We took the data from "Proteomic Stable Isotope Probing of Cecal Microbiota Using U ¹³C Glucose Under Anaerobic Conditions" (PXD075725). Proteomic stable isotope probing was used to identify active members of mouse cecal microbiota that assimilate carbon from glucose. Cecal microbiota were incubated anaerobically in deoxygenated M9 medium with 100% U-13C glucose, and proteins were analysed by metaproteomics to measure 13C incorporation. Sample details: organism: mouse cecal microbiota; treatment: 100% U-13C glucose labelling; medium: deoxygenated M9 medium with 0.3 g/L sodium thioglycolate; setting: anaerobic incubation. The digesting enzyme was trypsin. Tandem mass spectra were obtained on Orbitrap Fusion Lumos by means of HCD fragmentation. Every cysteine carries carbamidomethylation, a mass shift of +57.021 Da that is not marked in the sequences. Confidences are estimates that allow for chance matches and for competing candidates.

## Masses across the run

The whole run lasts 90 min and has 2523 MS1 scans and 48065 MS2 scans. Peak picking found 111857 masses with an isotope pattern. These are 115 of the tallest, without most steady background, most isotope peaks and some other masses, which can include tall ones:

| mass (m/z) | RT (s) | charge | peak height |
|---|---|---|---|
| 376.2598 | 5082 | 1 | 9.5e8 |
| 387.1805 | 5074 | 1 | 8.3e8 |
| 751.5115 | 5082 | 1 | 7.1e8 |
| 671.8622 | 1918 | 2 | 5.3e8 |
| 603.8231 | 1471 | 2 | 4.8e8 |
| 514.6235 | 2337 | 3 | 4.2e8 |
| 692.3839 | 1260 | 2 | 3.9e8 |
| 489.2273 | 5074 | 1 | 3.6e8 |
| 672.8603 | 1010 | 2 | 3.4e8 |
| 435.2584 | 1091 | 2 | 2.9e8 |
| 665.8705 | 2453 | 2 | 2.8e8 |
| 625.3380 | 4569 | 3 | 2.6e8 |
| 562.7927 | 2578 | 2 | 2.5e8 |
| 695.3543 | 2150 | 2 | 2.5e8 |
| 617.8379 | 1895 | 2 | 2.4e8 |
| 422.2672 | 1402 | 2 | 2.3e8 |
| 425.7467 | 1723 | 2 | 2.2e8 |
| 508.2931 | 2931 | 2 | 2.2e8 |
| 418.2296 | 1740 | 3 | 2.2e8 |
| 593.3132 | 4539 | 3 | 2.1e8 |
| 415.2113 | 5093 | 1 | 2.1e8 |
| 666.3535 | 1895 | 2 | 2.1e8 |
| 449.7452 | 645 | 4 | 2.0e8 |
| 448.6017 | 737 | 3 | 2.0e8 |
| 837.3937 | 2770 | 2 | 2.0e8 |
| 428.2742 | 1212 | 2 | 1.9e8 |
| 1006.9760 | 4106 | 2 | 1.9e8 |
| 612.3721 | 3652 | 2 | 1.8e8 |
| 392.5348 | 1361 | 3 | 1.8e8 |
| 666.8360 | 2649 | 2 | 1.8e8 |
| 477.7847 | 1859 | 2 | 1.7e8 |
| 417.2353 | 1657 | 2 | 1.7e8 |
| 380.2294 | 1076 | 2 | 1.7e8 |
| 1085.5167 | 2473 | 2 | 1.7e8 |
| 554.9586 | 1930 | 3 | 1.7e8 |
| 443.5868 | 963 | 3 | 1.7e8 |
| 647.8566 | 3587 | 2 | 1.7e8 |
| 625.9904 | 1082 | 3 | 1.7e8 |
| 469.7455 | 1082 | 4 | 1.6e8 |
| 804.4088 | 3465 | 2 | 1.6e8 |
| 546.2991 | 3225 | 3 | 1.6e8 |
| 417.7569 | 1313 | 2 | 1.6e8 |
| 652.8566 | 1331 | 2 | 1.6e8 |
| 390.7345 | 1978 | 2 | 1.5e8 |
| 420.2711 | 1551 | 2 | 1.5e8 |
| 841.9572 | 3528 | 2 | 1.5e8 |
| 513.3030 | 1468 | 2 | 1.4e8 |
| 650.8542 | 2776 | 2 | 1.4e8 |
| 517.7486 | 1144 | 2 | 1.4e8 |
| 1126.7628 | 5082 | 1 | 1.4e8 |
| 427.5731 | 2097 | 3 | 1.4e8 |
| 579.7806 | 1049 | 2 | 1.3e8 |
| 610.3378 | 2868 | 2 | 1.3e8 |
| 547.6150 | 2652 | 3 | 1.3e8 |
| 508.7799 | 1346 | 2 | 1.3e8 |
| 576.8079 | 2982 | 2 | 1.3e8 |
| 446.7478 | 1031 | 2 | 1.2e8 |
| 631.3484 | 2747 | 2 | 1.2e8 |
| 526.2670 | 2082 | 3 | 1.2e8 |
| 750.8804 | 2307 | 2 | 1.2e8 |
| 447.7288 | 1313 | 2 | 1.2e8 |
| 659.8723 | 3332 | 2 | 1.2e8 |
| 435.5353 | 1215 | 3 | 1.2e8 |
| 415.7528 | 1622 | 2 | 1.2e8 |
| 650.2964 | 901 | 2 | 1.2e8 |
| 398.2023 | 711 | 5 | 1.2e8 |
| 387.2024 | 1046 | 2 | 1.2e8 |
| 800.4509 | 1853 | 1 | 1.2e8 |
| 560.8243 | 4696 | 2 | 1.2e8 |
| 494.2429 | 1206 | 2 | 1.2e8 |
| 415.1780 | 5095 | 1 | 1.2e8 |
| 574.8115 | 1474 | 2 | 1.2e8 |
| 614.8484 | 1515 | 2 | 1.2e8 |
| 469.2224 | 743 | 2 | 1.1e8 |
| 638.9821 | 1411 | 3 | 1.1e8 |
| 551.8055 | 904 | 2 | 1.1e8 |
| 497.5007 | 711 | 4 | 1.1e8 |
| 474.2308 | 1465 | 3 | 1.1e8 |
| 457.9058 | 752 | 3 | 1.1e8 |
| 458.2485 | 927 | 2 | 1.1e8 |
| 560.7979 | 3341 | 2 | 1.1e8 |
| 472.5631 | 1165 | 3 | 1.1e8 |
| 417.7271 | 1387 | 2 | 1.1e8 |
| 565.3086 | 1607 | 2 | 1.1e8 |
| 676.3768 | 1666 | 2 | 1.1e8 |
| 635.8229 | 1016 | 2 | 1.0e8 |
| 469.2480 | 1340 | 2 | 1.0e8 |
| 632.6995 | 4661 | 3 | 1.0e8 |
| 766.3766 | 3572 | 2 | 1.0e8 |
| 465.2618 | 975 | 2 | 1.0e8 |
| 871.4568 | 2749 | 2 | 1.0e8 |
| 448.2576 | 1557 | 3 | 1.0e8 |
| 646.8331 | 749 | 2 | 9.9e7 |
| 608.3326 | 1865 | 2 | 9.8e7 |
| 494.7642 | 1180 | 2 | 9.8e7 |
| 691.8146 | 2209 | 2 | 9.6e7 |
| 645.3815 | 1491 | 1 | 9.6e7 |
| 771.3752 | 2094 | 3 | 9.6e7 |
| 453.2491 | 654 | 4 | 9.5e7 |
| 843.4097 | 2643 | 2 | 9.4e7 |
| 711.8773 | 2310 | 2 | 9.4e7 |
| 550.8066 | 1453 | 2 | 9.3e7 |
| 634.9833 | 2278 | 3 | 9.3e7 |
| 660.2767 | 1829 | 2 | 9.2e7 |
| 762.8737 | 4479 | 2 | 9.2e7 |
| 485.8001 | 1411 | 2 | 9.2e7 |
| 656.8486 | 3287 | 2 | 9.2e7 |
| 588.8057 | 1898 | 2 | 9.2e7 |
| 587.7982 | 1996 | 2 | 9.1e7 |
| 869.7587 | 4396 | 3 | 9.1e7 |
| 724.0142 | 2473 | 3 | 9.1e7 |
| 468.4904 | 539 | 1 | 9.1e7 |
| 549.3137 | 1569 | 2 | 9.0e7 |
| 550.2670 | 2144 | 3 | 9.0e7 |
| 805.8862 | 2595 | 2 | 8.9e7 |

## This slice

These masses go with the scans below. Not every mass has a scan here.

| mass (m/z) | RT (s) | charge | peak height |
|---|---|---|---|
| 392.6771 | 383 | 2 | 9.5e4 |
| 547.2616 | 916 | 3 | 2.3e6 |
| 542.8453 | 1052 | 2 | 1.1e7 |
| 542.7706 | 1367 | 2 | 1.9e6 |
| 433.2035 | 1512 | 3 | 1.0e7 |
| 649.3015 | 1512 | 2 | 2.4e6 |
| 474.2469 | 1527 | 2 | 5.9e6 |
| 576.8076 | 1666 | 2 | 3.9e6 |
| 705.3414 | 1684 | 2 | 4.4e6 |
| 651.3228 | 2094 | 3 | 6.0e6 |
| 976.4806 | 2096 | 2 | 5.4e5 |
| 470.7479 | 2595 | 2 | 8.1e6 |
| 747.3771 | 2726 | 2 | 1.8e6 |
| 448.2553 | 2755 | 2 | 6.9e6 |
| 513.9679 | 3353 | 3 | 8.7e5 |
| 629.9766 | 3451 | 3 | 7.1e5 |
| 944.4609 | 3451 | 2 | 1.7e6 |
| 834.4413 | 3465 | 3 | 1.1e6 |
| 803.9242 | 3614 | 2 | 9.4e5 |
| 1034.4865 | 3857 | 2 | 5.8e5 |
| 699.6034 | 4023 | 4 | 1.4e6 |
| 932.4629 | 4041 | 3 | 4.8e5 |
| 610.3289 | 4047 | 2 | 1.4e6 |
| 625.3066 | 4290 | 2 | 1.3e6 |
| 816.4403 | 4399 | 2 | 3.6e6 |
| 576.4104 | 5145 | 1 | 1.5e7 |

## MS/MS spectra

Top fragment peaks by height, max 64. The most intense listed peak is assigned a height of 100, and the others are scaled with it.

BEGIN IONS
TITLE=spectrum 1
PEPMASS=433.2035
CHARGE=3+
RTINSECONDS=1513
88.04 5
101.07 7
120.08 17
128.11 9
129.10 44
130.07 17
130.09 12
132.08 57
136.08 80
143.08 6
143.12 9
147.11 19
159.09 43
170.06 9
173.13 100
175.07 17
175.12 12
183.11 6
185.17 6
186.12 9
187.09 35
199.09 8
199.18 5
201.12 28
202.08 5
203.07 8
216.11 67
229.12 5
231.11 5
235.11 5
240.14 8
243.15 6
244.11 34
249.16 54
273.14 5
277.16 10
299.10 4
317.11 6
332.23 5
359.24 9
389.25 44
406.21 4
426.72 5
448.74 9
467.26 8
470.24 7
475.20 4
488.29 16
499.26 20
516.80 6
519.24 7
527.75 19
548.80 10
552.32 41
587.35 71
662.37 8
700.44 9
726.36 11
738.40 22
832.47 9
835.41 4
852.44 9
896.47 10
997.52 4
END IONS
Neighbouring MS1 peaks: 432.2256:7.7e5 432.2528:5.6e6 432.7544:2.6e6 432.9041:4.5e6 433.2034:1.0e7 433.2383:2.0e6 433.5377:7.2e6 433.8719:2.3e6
Explained peaks: y1 147.11 | y3 332.23 | y4 389.25 | y5 552.32 | y6 738.40 | y7 852.44 | y7(2+) 426.72 | y8(2+) 470.24 | y9(2+) 527.75 | b2 244.11 | y1-H2O 129.10 | y1-NH3 130.09 | y7-NH3 835.41 | y9-NH3(2+) 519.24 | a2 216.11 | int. GGK 243.15 | int. DSN-H2O 299.10 | int. DSN 317.11 | int. YGGK 406.21 | D immonium 88.04 | Y immonium 136.08 | W immonium 159.09
Sequence: GWDSNWYGGKK, 99%

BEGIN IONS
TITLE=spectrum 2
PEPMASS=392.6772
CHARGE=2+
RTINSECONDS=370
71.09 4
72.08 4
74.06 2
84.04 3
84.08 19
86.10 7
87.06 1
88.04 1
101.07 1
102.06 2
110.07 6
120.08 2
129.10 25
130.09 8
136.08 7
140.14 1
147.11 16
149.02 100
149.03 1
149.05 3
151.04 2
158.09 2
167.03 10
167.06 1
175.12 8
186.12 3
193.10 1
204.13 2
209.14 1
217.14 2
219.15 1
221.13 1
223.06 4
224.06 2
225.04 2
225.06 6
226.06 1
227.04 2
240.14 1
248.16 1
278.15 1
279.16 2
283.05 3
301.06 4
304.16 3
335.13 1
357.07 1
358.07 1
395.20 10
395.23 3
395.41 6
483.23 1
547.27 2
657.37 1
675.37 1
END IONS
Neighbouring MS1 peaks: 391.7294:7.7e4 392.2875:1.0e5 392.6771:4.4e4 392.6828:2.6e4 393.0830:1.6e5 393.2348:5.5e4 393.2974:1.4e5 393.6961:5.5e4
Explained peaks: no ion series assigned
Sequence: no peptide assigned

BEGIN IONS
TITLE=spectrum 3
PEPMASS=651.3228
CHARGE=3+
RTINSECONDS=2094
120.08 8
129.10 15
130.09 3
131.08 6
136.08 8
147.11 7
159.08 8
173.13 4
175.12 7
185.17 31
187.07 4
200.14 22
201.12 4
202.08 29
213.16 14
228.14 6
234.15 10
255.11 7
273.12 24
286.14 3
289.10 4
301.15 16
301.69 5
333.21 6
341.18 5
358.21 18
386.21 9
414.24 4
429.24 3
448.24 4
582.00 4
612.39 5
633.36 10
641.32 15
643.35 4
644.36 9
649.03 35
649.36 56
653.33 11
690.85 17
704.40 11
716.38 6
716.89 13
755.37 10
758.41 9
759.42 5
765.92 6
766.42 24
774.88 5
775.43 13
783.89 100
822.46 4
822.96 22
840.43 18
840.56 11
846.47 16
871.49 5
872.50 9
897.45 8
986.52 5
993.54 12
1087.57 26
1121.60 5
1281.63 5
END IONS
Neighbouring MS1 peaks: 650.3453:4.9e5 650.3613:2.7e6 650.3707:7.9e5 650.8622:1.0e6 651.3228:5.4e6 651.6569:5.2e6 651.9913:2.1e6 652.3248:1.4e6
Explained peaks: y1 147.11 | y2 234.15 | y3 333.21 | y4 448.24 | y6 633.36 | y7 704.40 | y8 775.43 | y9 846.47 | y10 993.54 | y11 1121.60 | y12 1281.63 | y12(2+) 641.32 | y13(2+) 690.85 | y14(2+) 755.37 | y15(2+) 783.89 | y16(2+) 840.43 | y17(2+) 897.45 | b2 159.08 | b3 273.12 | b4 386.21 | y1-H2O 129.10 | y1-NH3 130.09 | y8-NH3 758.41 | y15-H2O(2+) 774.88 | b3-H2O 255.11 | b7-H2O 653.33 | a2 131.08 | a4 358.21 | int. GE 187.07 | int. NI-CO 200.14 | int. SN 202.08 | int. NI 228.14 | int. GEV 286.14 | int. CQ 289.10 | int. GKD 301.15 | F immonium 120.08
Sequence: ASNIGEVCQFAAAGKDVSK, 99%

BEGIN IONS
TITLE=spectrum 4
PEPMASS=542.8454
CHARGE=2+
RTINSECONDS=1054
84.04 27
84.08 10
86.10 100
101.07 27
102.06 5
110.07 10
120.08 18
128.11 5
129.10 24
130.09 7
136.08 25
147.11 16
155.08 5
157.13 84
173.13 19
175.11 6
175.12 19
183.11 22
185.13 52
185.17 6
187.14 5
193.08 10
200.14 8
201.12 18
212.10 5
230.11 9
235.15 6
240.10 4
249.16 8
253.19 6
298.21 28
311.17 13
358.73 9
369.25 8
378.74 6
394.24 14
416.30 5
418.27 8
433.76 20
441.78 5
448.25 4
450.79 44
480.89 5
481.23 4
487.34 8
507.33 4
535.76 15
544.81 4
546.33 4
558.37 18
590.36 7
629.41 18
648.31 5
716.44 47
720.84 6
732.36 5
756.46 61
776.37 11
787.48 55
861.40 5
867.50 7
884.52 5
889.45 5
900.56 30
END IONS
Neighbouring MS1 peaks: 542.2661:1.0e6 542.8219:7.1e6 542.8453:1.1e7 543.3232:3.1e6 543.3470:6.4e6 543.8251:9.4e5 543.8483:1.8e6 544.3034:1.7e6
Explained peaks: y1 175.12 | y3 416.30 | y4 487.34 | y5 558.37 | y6 629.41 | y7 716.44 | y7(2+) 358.73 | y8 787.48 | y8(2+) 394.24 | y9 900.56 | y9(2+) 450.79 | y10(2+) 507.33 | b2 185.13 | b3 298.21 | b4 369.25 | y9-H2O(2+) 441.78 | a2 157.13 | int. ASA-H2O 212.10 | int. ASA 230.11 | K-NH3 immonium 84.08 | L/I immonium 86.10
Sequence: AIIASAAALKR, 99%

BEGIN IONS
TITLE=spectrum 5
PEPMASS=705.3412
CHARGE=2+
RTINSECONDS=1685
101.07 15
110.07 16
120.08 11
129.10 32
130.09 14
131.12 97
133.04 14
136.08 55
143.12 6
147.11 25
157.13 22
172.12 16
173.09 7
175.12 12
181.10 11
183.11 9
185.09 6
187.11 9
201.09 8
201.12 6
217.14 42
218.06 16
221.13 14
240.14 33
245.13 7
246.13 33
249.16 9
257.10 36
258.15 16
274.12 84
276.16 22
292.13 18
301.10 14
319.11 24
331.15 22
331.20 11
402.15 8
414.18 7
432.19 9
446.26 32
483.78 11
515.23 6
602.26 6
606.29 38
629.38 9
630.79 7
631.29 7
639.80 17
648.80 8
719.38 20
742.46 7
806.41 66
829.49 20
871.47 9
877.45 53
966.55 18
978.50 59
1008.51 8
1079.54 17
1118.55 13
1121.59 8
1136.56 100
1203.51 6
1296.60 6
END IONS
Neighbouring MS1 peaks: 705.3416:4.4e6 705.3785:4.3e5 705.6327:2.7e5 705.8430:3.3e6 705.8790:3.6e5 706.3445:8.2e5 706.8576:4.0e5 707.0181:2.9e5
Explained peaks: y1 147.11 | y2 276.16 | y4 446.26 | y5 606.29 | y6 719.38 | y7 806.41 | y8 877.45 | y9 978.50 | y10 1079.54 | y11 1136.56 | y12 1296.60 | y12(2+) 648.80 | b2 274.12 | b3 331.15 | b4 432.19 | y1-H2O 129.10 | y1-NH3 130.09 | y2-H2O 258.15 | y11-H2O 1118.55 | y12-H2O(2+) 639.80 | b4-H2O 414.18 | b5-H2O 515.23 | a2 246.13 | int. TA 173.09 | int. SL-H2O 183.11 | int. SL 201.12 | int. CG 218.06 | int. CGT-H2O 301.10 | int. CGT 319.11 | C(cam) immonium 133.04
Sequence: LCGTTASLCGIEK, 99%

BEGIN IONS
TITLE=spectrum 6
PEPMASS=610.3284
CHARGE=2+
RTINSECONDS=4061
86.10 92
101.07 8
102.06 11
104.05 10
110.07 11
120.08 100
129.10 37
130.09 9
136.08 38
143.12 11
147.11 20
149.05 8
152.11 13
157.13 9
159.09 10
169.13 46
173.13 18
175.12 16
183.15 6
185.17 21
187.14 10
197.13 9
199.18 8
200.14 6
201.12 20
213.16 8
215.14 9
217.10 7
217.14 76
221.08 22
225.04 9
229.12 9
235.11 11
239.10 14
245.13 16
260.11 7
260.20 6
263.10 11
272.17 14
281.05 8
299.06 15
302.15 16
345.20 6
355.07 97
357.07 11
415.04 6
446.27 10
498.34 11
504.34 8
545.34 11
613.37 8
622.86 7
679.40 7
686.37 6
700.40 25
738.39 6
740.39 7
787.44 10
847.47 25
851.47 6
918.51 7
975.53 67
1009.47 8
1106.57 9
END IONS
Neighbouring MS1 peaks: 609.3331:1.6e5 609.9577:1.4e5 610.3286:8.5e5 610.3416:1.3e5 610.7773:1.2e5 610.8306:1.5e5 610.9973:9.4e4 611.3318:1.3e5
Explained peaks: y1 175.12 | y2 272.17 | y4 498.34 | y5 613.37 | y6 700.40 | y7 847.47 | y8 918.51 | y9 975.53 | y10 1106.57 | b2 245.13 | b3 302.15 | a2 217.14 | int. DL-CO 201.12 | int. FS-H2O 217.10 | int. DL 229.12 | int. FS 235.11 | int. MGA 260.11 | L/I immonium 86.10 | M immonium 104.05 | F immonium 120.08
Sequence: IMGAFSDLLPR, 99%

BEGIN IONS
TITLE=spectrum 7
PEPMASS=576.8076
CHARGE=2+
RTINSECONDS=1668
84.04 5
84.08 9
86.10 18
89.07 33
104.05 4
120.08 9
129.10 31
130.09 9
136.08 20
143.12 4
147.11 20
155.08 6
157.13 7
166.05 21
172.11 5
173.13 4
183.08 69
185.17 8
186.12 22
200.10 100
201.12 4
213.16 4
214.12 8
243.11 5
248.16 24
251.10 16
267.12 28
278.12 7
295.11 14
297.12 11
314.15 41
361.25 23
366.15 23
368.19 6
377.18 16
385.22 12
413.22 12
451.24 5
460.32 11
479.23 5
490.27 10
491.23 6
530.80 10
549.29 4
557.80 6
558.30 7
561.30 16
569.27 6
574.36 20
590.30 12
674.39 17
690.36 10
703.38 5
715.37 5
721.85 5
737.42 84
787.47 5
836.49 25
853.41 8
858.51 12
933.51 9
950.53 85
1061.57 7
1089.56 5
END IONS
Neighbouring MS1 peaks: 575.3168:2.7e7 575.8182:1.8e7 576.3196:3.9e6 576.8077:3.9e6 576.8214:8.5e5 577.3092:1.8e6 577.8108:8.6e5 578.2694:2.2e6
Explained peaks: y5 490.27 | y6 561.30 | y7 674.39 | y8 787.47 | y9 858.51 | b2 295.11 | b3 366.15 | b4 479.23 | a2 267.12 | a4 451.24 | Q-NH3 immonium 84.04 | K-NH3 immonium 84.08 | L/I immonium 86.10 | M immonium 104.05 | Y immonium 136.08
Sequence: MYAIIATGGKQ, 85%

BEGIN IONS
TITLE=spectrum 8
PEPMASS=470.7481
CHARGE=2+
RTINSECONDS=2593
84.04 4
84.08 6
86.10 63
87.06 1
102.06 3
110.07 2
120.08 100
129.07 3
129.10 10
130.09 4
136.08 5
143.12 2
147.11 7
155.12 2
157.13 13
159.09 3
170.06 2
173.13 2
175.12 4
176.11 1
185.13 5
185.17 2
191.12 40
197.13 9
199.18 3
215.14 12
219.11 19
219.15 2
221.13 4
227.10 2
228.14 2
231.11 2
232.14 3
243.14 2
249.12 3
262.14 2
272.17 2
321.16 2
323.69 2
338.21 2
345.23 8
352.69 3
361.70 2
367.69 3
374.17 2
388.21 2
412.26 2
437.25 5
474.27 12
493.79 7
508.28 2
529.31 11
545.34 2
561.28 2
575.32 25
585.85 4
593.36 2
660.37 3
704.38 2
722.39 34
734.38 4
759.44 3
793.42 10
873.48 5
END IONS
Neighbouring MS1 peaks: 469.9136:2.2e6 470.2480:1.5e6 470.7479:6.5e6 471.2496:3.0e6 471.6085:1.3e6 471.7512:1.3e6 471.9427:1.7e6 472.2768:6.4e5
Explained peaks: y1 175.12 | y2 232.14 | y3 345.23 | y4 474.27 | y5 575.32 | y6 722.39 | y6(2+) 361.70 | y7 793.42 | b2 219.11 | y6-H2O 704.38 | y6-H2O(2+) 352.69 | y7-H2O(2+) 388.21 | a2 191.12 | int. EL-CO 215.14 | int. FT-CO 221.13 | int. FT-H2O 231.11 | int. EL 243.14 | int. FT 249.12 | E-H2O immonium 84.04 | L/I immonium 86.10 | E immonium 102.06 | F immonium 120.08
Sequence: FAFTELGR, 99%

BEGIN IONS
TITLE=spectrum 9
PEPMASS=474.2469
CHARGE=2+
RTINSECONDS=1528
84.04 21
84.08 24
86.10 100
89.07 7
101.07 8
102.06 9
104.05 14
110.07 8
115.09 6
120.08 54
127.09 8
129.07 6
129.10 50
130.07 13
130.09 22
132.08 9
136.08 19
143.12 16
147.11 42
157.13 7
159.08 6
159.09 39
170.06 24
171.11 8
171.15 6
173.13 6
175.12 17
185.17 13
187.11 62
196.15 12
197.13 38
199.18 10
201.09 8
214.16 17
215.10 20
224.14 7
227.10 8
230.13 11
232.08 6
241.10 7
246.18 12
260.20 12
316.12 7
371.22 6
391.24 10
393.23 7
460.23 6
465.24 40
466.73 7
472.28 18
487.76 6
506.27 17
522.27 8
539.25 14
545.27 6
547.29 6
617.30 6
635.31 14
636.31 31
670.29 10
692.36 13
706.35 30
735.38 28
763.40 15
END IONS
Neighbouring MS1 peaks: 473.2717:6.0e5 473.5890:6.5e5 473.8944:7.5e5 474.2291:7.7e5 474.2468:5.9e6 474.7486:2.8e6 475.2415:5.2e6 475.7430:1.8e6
Explained peaks: y1 147.11 | y2 260.20 | y3 391.24 | y4 506.27 | y5 635.31 | y6 706.35 | y1-H2O 129.10 | y1-NH3 130.09 | y5-H2O 617.30 | b2-H2O 224.14 | b5-H2O 539.25 | b6-H2O 670.29 | a1 101.07 | a2 214.16 | prec-H2O(2+) 465.24 | int. AED 316.12 | E-H2O immonium 84.04 | K-NH3 immonium 84.08 | L/I immonium 86.10 | E immonium 102.06 | M immonium 104.05
Sequence: QLAEDMLK, 99%

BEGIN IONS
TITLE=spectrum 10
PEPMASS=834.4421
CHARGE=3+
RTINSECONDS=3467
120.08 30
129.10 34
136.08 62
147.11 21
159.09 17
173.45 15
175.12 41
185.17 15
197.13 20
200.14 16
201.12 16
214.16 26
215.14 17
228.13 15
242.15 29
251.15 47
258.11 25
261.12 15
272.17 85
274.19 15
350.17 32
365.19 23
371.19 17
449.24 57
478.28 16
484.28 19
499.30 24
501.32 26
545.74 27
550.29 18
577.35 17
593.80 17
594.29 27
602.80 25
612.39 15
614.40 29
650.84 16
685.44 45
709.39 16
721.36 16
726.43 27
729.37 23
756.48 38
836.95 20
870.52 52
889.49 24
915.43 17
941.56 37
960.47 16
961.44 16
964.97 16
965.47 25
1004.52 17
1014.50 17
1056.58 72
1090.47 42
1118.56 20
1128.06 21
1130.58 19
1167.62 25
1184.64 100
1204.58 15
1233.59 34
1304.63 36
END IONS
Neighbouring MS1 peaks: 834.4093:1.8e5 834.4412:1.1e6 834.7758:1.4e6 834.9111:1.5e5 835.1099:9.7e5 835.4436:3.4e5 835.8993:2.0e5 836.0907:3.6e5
Explained peaks: y1 175.12 | y2 274.19 | y4 501.32 | y5 614.40 | y6 685.44 | y7 756.48 | y8 870.52 | y9 941.56 | y10 1056.58 | y11 1184.64 | b2 242.15 | b11(2+) 602.80 | y11-NH3 1167.62 | b7-NH3 709.39 | b11-H2O(2+) 593.80 | b11-NH3(2+) 594.29 | b12-NH3(2+) 650.84 | a2 214.16 | int. NI-CO 200.14 | int. LS 201.12 | int. NI 228.13 | Y immonium 136.08
Sequence: QLGGKELSYNNIQDANAALNIVR, 99%

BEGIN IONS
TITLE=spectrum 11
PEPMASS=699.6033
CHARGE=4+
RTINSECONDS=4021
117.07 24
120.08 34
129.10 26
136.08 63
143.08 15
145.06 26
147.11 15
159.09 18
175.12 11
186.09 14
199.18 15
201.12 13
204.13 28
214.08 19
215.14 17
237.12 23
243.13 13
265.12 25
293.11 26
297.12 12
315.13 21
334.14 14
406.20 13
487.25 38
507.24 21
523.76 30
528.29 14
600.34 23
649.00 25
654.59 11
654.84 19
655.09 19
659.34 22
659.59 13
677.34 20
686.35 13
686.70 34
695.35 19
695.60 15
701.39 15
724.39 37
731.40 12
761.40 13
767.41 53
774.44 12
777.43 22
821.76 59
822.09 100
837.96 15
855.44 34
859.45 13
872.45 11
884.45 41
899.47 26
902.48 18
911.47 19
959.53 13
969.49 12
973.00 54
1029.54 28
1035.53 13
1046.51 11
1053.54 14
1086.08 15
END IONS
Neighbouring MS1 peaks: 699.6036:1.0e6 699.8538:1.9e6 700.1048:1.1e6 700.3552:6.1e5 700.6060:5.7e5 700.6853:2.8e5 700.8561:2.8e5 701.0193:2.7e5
Explained peaks: y1 147.11 | y2 204.13 | y5 487.25 | y6 600.34 | y14(2+) 777.43 | y17(2+) 973.00 | y17(3+) 649.00 | y18(2+) 1029.54 | y18(3+) 686.70 | y19(2+) 1086.08 | y19(3+) 724.39 | y20(3+) 767.41 | y22(3+) 855.44 | y23(3+) 884.45 | b2 145.06 | y1-H2O 129.10 | b3-H2O 214.08 | b4-H2O 315.13 | a2 117.07 | prec-NH3(4+) 695.35 | int. EL-CO 215.14 | int. TY-CO 237.12 | int. EL 243.13 | int. TY 265.12 | int. YE 293.11 | int. YEL 406.20 | F immonium 120.08 | Y immonium 136.08 | prec-NH3(4+) 13C 695.60
Sequence: GSSTYELIFEDCRIPKDALLGPEGK, 99%

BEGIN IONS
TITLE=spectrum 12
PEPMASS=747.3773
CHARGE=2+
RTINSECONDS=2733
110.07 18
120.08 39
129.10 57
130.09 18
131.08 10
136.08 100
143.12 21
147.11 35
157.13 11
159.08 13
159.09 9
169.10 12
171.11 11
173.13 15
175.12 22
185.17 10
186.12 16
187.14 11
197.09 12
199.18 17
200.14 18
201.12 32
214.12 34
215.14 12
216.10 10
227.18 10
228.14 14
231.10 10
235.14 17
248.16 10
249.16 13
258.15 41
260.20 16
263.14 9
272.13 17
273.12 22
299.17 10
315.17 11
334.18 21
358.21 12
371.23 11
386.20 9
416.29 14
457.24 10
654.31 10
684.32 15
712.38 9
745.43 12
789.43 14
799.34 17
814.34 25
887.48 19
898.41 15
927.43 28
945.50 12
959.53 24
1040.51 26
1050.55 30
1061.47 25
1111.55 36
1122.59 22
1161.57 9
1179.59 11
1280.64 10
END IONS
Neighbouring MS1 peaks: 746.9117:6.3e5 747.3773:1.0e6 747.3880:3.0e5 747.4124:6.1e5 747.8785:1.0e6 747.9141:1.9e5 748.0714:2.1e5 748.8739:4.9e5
Explained peaks: no ion series assigned
Sequence: unassigned
Part of the spectrum fits: IGYVYVDSGAMYR, charge 2, m/z 747.36; its peaks: b2 171.11 | y1 175.12 | b3 334.18 | y6 684.32 | y7 799.34 | y8 898.41 | y9 1061.47

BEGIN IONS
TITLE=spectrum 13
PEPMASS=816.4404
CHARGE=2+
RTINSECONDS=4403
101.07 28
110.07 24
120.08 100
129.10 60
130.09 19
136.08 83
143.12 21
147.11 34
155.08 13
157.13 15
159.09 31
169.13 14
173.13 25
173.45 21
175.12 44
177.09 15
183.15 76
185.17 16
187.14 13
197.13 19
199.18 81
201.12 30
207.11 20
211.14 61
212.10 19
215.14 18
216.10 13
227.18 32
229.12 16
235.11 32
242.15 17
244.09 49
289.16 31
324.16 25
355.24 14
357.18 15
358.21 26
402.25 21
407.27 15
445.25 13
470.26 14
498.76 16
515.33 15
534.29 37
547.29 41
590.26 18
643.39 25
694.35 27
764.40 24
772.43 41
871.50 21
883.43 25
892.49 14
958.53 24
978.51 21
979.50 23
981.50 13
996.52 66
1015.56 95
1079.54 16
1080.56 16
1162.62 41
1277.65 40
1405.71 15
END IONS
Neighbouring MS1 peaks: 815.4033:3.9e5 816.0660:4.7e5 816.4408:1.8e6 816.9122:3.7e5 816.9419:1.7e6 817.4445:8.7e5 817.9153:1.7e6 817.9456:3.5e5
Explained peaks: y1 175.12 | y2 289.16 | y3 402.25 | y4 515.33 | y5 643.39 | y6 772.43 | y7 871.50 | y8 958.53 | y9 1015.56 | y10 1162.62 | y11 1277.65 | y12 1405.71 | b2 227.18 | b3 355.24 | b4 470.26 | y12-H2O(2+) 694.35 | a2 199.18 | int. IQD 357.18 | Q immonium 101.07 | F immonium 120.08
Sequence: LIQDFGSVEQLLNR, 99%

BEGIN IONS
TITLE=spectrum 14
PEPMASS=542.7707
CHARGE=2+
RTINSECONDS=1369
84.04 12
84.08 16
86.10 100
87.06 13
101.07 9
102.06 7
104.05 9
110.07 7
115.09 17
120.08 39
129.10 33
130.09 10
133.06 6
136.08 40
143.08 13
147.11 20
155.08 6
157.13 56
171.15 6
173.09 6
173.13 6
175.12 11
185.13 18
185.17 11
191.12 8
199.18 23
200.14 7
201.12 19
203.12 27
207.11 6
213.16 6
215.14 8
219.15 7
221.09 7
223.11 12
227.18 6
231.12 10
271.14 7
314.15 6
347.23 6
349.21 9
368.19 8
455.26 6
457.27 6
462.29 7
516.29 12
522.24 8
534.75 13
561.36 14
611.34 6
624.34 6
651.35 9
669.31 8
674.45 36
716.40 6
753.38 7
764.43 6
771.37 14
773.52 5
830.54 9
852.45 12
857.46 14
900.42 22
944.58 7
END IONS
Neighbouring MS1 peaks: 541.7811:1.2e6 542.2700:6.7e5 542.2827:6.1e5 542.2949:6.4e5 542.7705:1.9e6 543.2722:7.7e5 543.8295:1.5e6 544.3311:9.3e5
Explained peaks: y1 147.11 | y3 347.23 | y5 611.34 | y6 771.37 | y7 900.42 | b2 185.13 | y1-H2O 129.10 | y1-NH3 130.09 | a2 157.13 | E-H2O immonium 84.04 | K-NH3 immonium 84.08 | L/I immonium 86.10 | E immonium 102.06 | Y immonium 136.08
Sequence: ALECYTSIK, 99%

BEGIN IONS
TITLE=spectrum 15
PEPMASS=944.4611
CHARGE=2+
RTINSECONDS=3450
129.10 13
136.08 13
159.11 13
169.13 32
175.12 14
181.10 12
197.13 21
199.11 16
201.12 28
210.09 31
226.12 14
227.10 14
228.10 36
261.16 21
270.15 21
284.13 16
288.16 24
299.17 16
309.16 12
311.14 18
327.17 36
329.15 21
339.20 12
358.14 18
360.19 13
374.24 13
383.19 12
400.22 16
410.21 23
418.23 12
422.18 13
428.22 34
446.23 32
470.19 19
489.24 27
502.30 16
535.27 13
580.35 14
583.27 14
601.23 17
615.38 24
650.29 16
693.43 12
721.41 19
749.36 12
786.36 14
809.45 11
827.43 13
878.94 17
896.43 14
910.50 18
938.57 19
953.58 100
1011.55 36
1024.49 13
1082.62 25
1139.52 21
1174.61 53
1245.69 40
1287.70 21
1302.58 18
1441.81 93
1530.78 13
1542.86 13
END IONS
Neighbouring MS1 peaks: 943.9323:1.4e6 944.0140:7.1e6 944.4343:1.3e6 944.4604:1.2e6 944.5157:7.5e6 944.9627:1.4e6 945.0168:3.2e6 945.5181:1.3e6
Explained peaks: y1 175.12 | y7 809.45 | y8 910.50 | y9 1011.55 | y10 1174.61 | y11 1287.70 | y14 1530.78 | y16(2+) 878.94 | b3 358.14 | b6 601.23 | Y immonium 136.08
Sequence: MPEGGEIYTTSGILTYR, 99%

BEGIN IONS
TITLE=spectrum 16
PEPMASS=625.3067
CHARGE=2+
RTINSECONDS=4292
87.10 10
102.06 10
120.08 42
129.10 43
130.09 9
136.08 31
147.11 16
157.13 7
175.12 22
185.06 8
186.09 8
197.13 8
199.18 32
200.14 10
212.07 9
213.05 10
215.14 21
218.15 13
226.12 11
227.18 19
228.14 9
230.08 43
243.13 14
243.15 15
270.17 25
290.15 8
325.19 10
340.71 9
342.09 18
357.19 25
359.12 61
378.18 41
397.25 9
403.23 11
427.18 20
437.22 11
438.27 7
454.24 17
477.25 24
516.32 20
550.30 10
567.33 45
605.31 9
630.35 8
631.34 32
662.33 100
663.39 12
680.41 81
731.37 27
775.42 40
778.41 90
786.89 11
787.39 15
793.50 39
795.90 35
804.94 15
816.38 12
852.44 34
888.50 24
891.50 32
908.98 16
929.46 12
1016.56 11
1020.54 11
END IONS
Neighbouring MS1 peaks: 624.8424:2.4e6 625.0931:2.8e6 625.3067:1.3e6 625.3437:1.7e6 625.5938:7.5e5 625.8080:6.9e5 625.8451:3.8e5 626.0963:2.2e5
Explained peaks: y1 175.12 | y2 290.15 | y3 403.23 | y4 516.32 | y5 631.34 | y6 778.41 | y7 891.50 | y8 1020.54 | b2 230.08 | b3 359.12 | b2-H2O 212.07 | b2-NH3 213.05 | b3-NH3 342.09 | E immonium 102.06 | F immonium 120.08
Sequence: DNEIFDIIDR, 99%

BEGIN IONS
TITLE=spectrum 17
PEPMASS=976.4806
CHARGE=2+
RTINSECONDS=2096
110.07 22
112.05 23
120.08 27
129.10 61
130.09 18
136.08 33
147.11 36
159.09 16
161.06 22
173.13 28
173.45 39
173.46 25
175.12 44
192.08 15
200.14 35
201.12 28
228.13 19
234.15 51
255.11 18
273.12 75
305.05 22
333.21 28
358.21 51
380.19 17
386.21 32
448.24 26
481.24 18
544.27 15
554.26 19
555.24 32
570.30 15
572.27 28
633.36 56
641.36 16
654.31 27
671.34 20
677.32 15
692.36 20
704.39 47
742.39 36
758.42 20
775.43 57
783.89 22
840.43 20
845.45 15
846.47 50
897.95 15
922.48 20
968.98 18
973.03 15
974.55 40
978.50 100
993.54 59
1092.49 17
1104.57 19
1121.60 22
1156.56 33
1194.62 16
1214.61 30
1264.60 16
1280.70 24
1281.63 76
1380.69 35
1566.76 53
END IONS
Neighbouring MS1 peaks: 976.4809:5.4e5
The same neutral mass as scan 3, at another charge and at about the same time. Shared peaks include scan 3's y7, y8, y9, y10, y11, y12, y15(2+) and y16(2+).
Explained peaks: y1 147.11 | y2 234.15 | y3 333.21 | y4 448.24 | y6 633.36 | y7 704.39 | y8 775.43 | y9 846.47 | y10 993.54 | y11 1121.60 | y12 1281.63 | y13 1380.69 | y15 1566.76 | y15(2+) 783.89 | y16(2+) 840.43 | b3 273.12 | b4 386.21 | b6 572.27 | b7 671.34 | y1-H2O 129.10 | y1-NH3 130.09 | y11-NH3 1104.57 | y12-NH3 1264.60 | b3-H2O 255.11 | b6-H2O 554.26 | b6-NH3 555.24 | b7-NH3 654.31 | a4 358.21 | a6 544.27 | int. NI-CO 200.14 | int. NI 228.13 | F immonium 120.08
Sequence: ASNIGEVCQFAAAGKDVSK, 99%

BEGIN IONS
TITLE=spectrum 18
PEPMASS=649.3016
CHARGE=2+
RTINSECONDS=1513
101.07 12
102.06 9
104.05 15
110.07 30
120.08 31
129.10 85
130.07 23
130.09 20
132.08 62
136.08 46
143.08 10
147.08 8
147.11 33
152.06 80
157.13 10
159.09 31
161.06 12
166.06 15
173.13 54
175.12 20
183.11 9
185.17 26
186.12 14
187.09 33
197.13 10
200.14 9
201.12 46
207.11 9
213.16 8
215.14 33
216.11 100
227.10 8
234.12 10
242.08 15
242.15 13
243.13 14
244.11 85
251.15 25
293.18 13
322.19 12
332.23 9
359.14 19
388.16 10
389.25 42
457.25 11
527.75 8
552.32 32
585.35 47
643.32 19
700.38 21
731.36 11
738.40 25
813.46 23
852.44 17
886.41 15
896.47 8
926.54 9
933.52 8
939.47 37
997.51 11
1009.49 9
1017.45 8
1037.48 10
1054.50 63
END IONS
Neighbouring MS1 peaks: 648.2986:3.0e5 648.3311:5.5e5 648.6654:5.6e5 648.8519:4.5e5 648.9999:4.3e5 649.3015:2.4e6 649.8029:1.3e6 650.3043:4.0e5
Same neutral mass as scan 1, at another charge and at about the same time. Recurring here: scan 1's b2, y1, y3, y4, y5, y6, y7 and y9(2+).
Explained peaks: y1 147.11 | y3 332.23 | y4 389.25 | y5 552.32 | y6 738.40 | y7 852.44 | y8 939.47 | y9 1054.50 | y9(2+) 527.75 | b2 244.11 | b3 359.14 | y1-H2O 129.10 | y1-NH3 130.09 | y9-NH3 1037.48 | a2 216.11 | int. SNW 388.16 | Y immonium 136.08 | W immonium 159.09
Sequence: GWDSNWYGGKK, 99%

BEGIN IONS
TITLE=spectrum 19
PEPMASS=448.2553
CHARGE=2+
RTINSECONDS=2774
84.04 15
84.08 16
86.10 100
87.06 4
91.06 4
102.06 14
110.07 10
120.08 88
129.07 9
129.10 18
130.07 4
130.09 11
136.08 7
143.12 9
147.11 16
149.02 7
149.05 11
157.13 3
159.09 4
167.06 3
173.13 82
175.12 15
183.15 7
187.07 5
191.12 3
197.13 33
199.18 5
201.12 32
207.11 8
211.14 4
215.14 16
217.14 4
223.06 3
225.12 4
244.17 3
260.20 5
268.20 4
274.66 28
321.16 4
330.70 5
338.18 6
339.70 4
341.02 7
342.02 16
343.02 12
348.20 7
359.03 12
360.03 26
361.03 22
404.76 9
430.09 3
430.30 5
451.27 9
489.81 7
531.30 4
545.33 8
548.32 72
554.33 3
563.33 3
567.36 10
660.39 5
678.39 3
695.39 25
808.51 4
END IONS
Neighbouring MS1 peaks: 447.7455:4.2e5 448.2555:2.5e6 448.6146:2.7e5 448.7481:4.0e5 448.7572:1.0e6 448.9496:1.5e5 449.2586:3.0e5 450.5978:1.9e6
Explained peaks: y1 175.12 | y2 338.18 | y3 451.27 | y4 548.32 | y4(2+) 274.66 | y5 695.39 | b2 201.12 | y2-NH3 321.16 | y4-NH3 531.30 | a2 173.13 | int. PI-CO 183.15 | int. PI 211.14 | L/I immonium 86.10 | F immonium 120.08 | Y immonium 136.08
Sequence: SLFPIYR, 80%

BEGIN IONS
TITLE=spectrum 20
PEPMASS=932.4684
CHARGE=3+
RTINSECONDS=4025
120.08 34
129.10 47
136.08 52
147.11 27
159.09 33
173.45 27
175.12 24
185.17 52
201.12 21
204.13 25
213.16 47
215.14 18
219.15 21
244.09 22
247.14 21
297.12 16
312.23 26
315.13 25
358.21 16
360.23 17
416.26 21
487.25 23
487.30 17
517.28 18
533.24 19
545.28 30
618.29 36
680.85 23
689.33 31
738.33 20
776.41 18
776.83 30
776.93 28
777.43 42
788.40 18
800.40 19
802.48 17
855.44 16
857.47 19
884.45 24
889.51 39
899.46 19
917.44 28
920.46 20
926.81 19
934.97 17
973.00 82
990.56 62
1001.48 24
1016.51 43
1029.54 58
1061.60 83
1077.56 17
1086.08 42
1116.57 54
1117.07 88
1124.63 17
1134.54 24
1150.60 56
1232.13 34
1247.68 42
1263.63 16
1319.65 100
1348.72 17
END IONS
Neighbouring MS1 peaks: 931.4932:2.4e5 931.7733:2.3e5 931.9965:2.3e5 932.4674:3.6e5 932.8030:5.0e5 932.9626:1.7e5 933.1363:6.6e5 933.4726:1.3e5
Same neutral mass as scan 11, in a different charge state and at about the same time. The peaks in common include that scan's y2, y5, y14(2+), y17(2+), y18(2+), y19(2+), y22(3+) and y23(3+).
Explained peaks: y1 147.11 | y2 204.13 | y5 487.25 | y11 1124.63 | y14(2+) 777.43 | y16(2+) 899.46 | y17(2+) 973.00 | y18(2+) 1029.54 | y19(2+) 1086.08 | y20(2+) 1150.60 | y22(3+) 855.44 | y23(3+) 884.45 | b7 738.33 | y1-H2O 129.10 | y19-NH3(2+) 1077.56 | b4-H2O 315.13 | F immonium 120.08 | Y immonium 136.08
Sequence: GSSTYELIFEDCRIPKDALLGPEGK, 90%
Further peaks fit a co-eluting peptide: VLGGADTWATSTTIAGALR, charge 2, m/z 930.99; its peaks: y1 175.12 | b2 213.16 | y4 416.26 | y5 487.30 | b8 800.40 | y8 802.48 | y9 889.51 | y10 990.56 | y11 1061.60 | y12 1247.68 | y13 1348.72

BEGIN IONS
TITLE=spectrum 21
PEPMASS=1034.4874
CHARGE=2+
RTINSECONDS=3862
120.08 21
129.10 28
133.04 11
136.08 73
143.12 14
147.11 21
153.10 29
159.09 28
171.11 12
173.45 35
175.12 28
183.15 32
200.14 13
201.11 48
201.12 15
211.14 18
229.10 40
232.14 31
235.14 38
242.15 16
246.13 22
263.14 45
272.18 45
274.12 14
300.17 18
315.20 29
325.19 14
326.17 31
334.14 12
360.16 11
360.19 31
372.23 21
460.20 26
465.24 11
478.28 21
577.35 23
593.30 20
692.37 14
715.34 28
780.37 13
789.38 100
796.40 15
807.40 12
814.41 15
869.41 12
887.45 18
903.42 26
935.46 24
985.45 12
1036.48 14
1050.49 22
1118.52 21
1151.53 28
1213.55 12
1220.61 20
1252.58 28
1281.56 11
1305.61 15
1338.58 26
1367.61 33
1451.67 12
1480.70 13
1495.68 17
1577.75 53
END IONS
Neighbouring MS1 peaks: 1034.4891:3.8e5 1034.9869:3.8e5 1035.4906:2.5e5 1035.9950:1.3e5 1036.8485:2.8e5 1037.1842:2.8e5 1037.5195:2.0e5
Explained peaks: y1 175.12 | y2 232.14 | y4 478.28 | y5 577.35 | y6 692.37 | y7 807.40 | y8 935.46 | y9 1050.49 | y10 1151.53 | y11 1252.58 | y12 1367.61 | y13 1480.70 | y14 1577.75 | y14(2+) 789.38 | y16(2+) 903.42 | b2 263.14 | b3 360.19 | y14-H2O(2+) 780.37 | a2 235.14 | int. PL-CO 183.15 | int. PM-CO 201.11 | int. PL 211.14 | int. PM 229.10 | int. PLD 326.17 | F immonium 120.08 | Y immonium 136.08
Sequence: VYPMPLDTTDQDDVFVGR, 99%

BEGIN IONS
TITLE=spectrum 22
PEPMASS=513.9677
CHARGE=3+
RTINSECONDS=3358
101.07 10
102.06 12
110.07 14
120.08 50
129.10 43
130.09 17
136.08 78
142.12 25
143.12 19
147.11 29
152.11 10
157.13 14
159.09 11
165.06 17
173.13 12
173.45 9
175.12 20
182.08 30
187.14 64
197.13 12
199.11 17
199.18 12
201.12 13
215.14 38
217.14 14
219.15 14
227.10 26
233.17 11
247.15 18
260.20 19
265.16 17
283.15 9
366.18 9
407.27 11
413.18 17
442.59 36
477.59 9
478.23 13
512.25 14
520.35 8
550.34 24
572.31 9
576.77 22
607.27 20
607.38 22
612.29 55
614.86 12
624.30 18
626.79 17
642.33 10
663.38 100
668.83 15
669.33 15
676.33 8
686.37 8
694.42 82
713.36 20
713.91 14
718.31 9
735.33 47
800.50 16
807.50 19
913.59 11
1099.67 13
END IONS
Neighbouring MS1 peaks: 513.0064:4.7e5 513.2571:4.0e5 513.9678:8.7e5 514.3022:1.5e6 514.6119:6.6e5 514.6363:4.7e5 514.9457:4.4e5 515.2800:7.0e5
Explained peaks: y1 147.11 | y2 260.20 | y7 800.50 | y8 913.59 | y9 1099.67 | y9(2+) 550.34 | y10(2+) 614.86 | y11(2+) 663.38 | y11(3+) 442.59 | y12(2+) 713.91 | b2 215.14 | y1-H2O 129.10 | y1-NH3 130.09 | b2-H2O 197.13 | a2 187.14 | int. PEW 413.18 | E immonium 102.06 | W immonium 159.09
Sequence: ITPEWINKLNALK, 99%

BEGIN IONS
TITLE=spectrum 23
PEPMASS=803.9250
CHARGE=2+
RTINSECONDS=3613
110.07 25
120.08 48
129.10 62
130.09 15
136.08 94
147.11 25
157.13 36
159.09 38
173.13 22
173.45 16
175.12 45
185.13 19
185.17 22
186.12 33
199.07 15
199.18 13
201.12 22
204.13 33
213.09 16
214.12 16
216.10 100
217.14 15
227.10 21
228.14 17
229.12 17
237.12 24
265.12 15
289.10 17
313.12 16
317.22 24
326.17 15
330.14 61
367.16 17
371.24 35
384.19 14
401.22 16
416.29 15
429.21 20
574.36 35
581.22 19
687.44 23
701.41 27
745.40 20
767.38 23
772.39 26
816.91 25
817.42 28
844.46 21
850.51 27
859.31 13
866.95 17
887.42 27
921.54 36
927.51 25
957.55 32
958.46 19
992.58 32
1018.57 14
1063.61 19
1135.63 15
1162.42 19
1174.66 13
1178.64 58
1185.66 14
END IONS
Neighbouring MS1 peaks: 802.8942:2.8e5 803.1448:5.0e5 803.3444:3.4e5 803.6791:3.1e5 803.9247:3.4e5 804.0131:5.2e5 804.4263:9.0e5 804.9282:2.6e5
Explained peaks: y1 147.11 | y7 687.44 | y8 850.51 | y9 921.54 | y10 992.58 | y11 1063.61 | y12 1178.64 | b2 216.10 | b3 330.14 | b4 429.21 | y1-H2O 129.10 | y1-NH3 130.09 | y2-NH3 201.12 | b2-NH3 199.07 | b3-NH3 313.12 | a4 401.22 | int. AAA 214.12 | Y immonium 136.08
Sequence: TNNVDAAAYVGTVIAK, 98%

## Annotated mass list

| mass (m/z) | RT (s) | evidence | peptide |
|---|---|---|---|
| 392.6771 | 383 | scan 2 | unlabelled |
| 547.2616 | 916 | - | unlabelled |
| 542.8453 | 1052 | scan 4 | AIIASAAALKR |
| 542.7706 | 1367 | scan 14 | ALECYTSIK |
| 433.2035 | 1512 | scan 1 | GWDSNWYGGKK |
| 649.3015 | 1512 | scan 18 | GWDSNWYGGKK |
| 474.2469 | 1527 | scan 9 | QLAEDMLK |
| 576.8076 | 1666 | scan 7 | MYAIIATGGKQ |
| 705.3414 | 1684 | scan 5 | LCGTTASLCGIEK |
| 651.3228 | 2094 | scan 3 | ASNIGEVCQFAAAGKDVSK |
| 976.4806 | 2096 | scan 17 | ASNIGEVCQFAAAGKDVSK |
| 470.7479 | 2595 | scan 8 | FAFTELGR |
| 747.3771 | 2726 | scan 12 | unlabelled |
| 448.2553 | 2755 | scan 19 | SLFPIYR (uncertain) |
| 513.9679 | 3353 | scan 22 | ITPEWINKLNALK |
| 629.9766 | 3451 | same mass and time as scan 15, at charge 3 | MPEGGEIYTTSGILTYR |
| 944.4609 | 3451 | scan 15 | MPEGGEIYTTSGILTYR |
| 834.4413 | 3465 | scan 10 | QLGGKELSYNNIQDANAALNIVR |
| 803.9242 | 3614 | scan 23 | TNNVDAAAYVGTVIAK |
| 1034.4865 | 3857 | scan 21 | VYPMPLDTTDQDDVFVGR |
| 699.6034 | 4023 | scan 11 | GSSTYELIFEDCRIPKDALLGPEGK |
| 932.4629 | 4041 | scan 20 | GSSTYELIFEDCRIPKDALLGPEGK |
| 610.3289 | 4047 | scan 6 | IMGAFSDLLPR |
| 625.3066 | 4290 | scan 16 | DNEIFDIIDR |
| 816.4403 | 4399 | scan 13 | LIQDFGSVEQLLNR |
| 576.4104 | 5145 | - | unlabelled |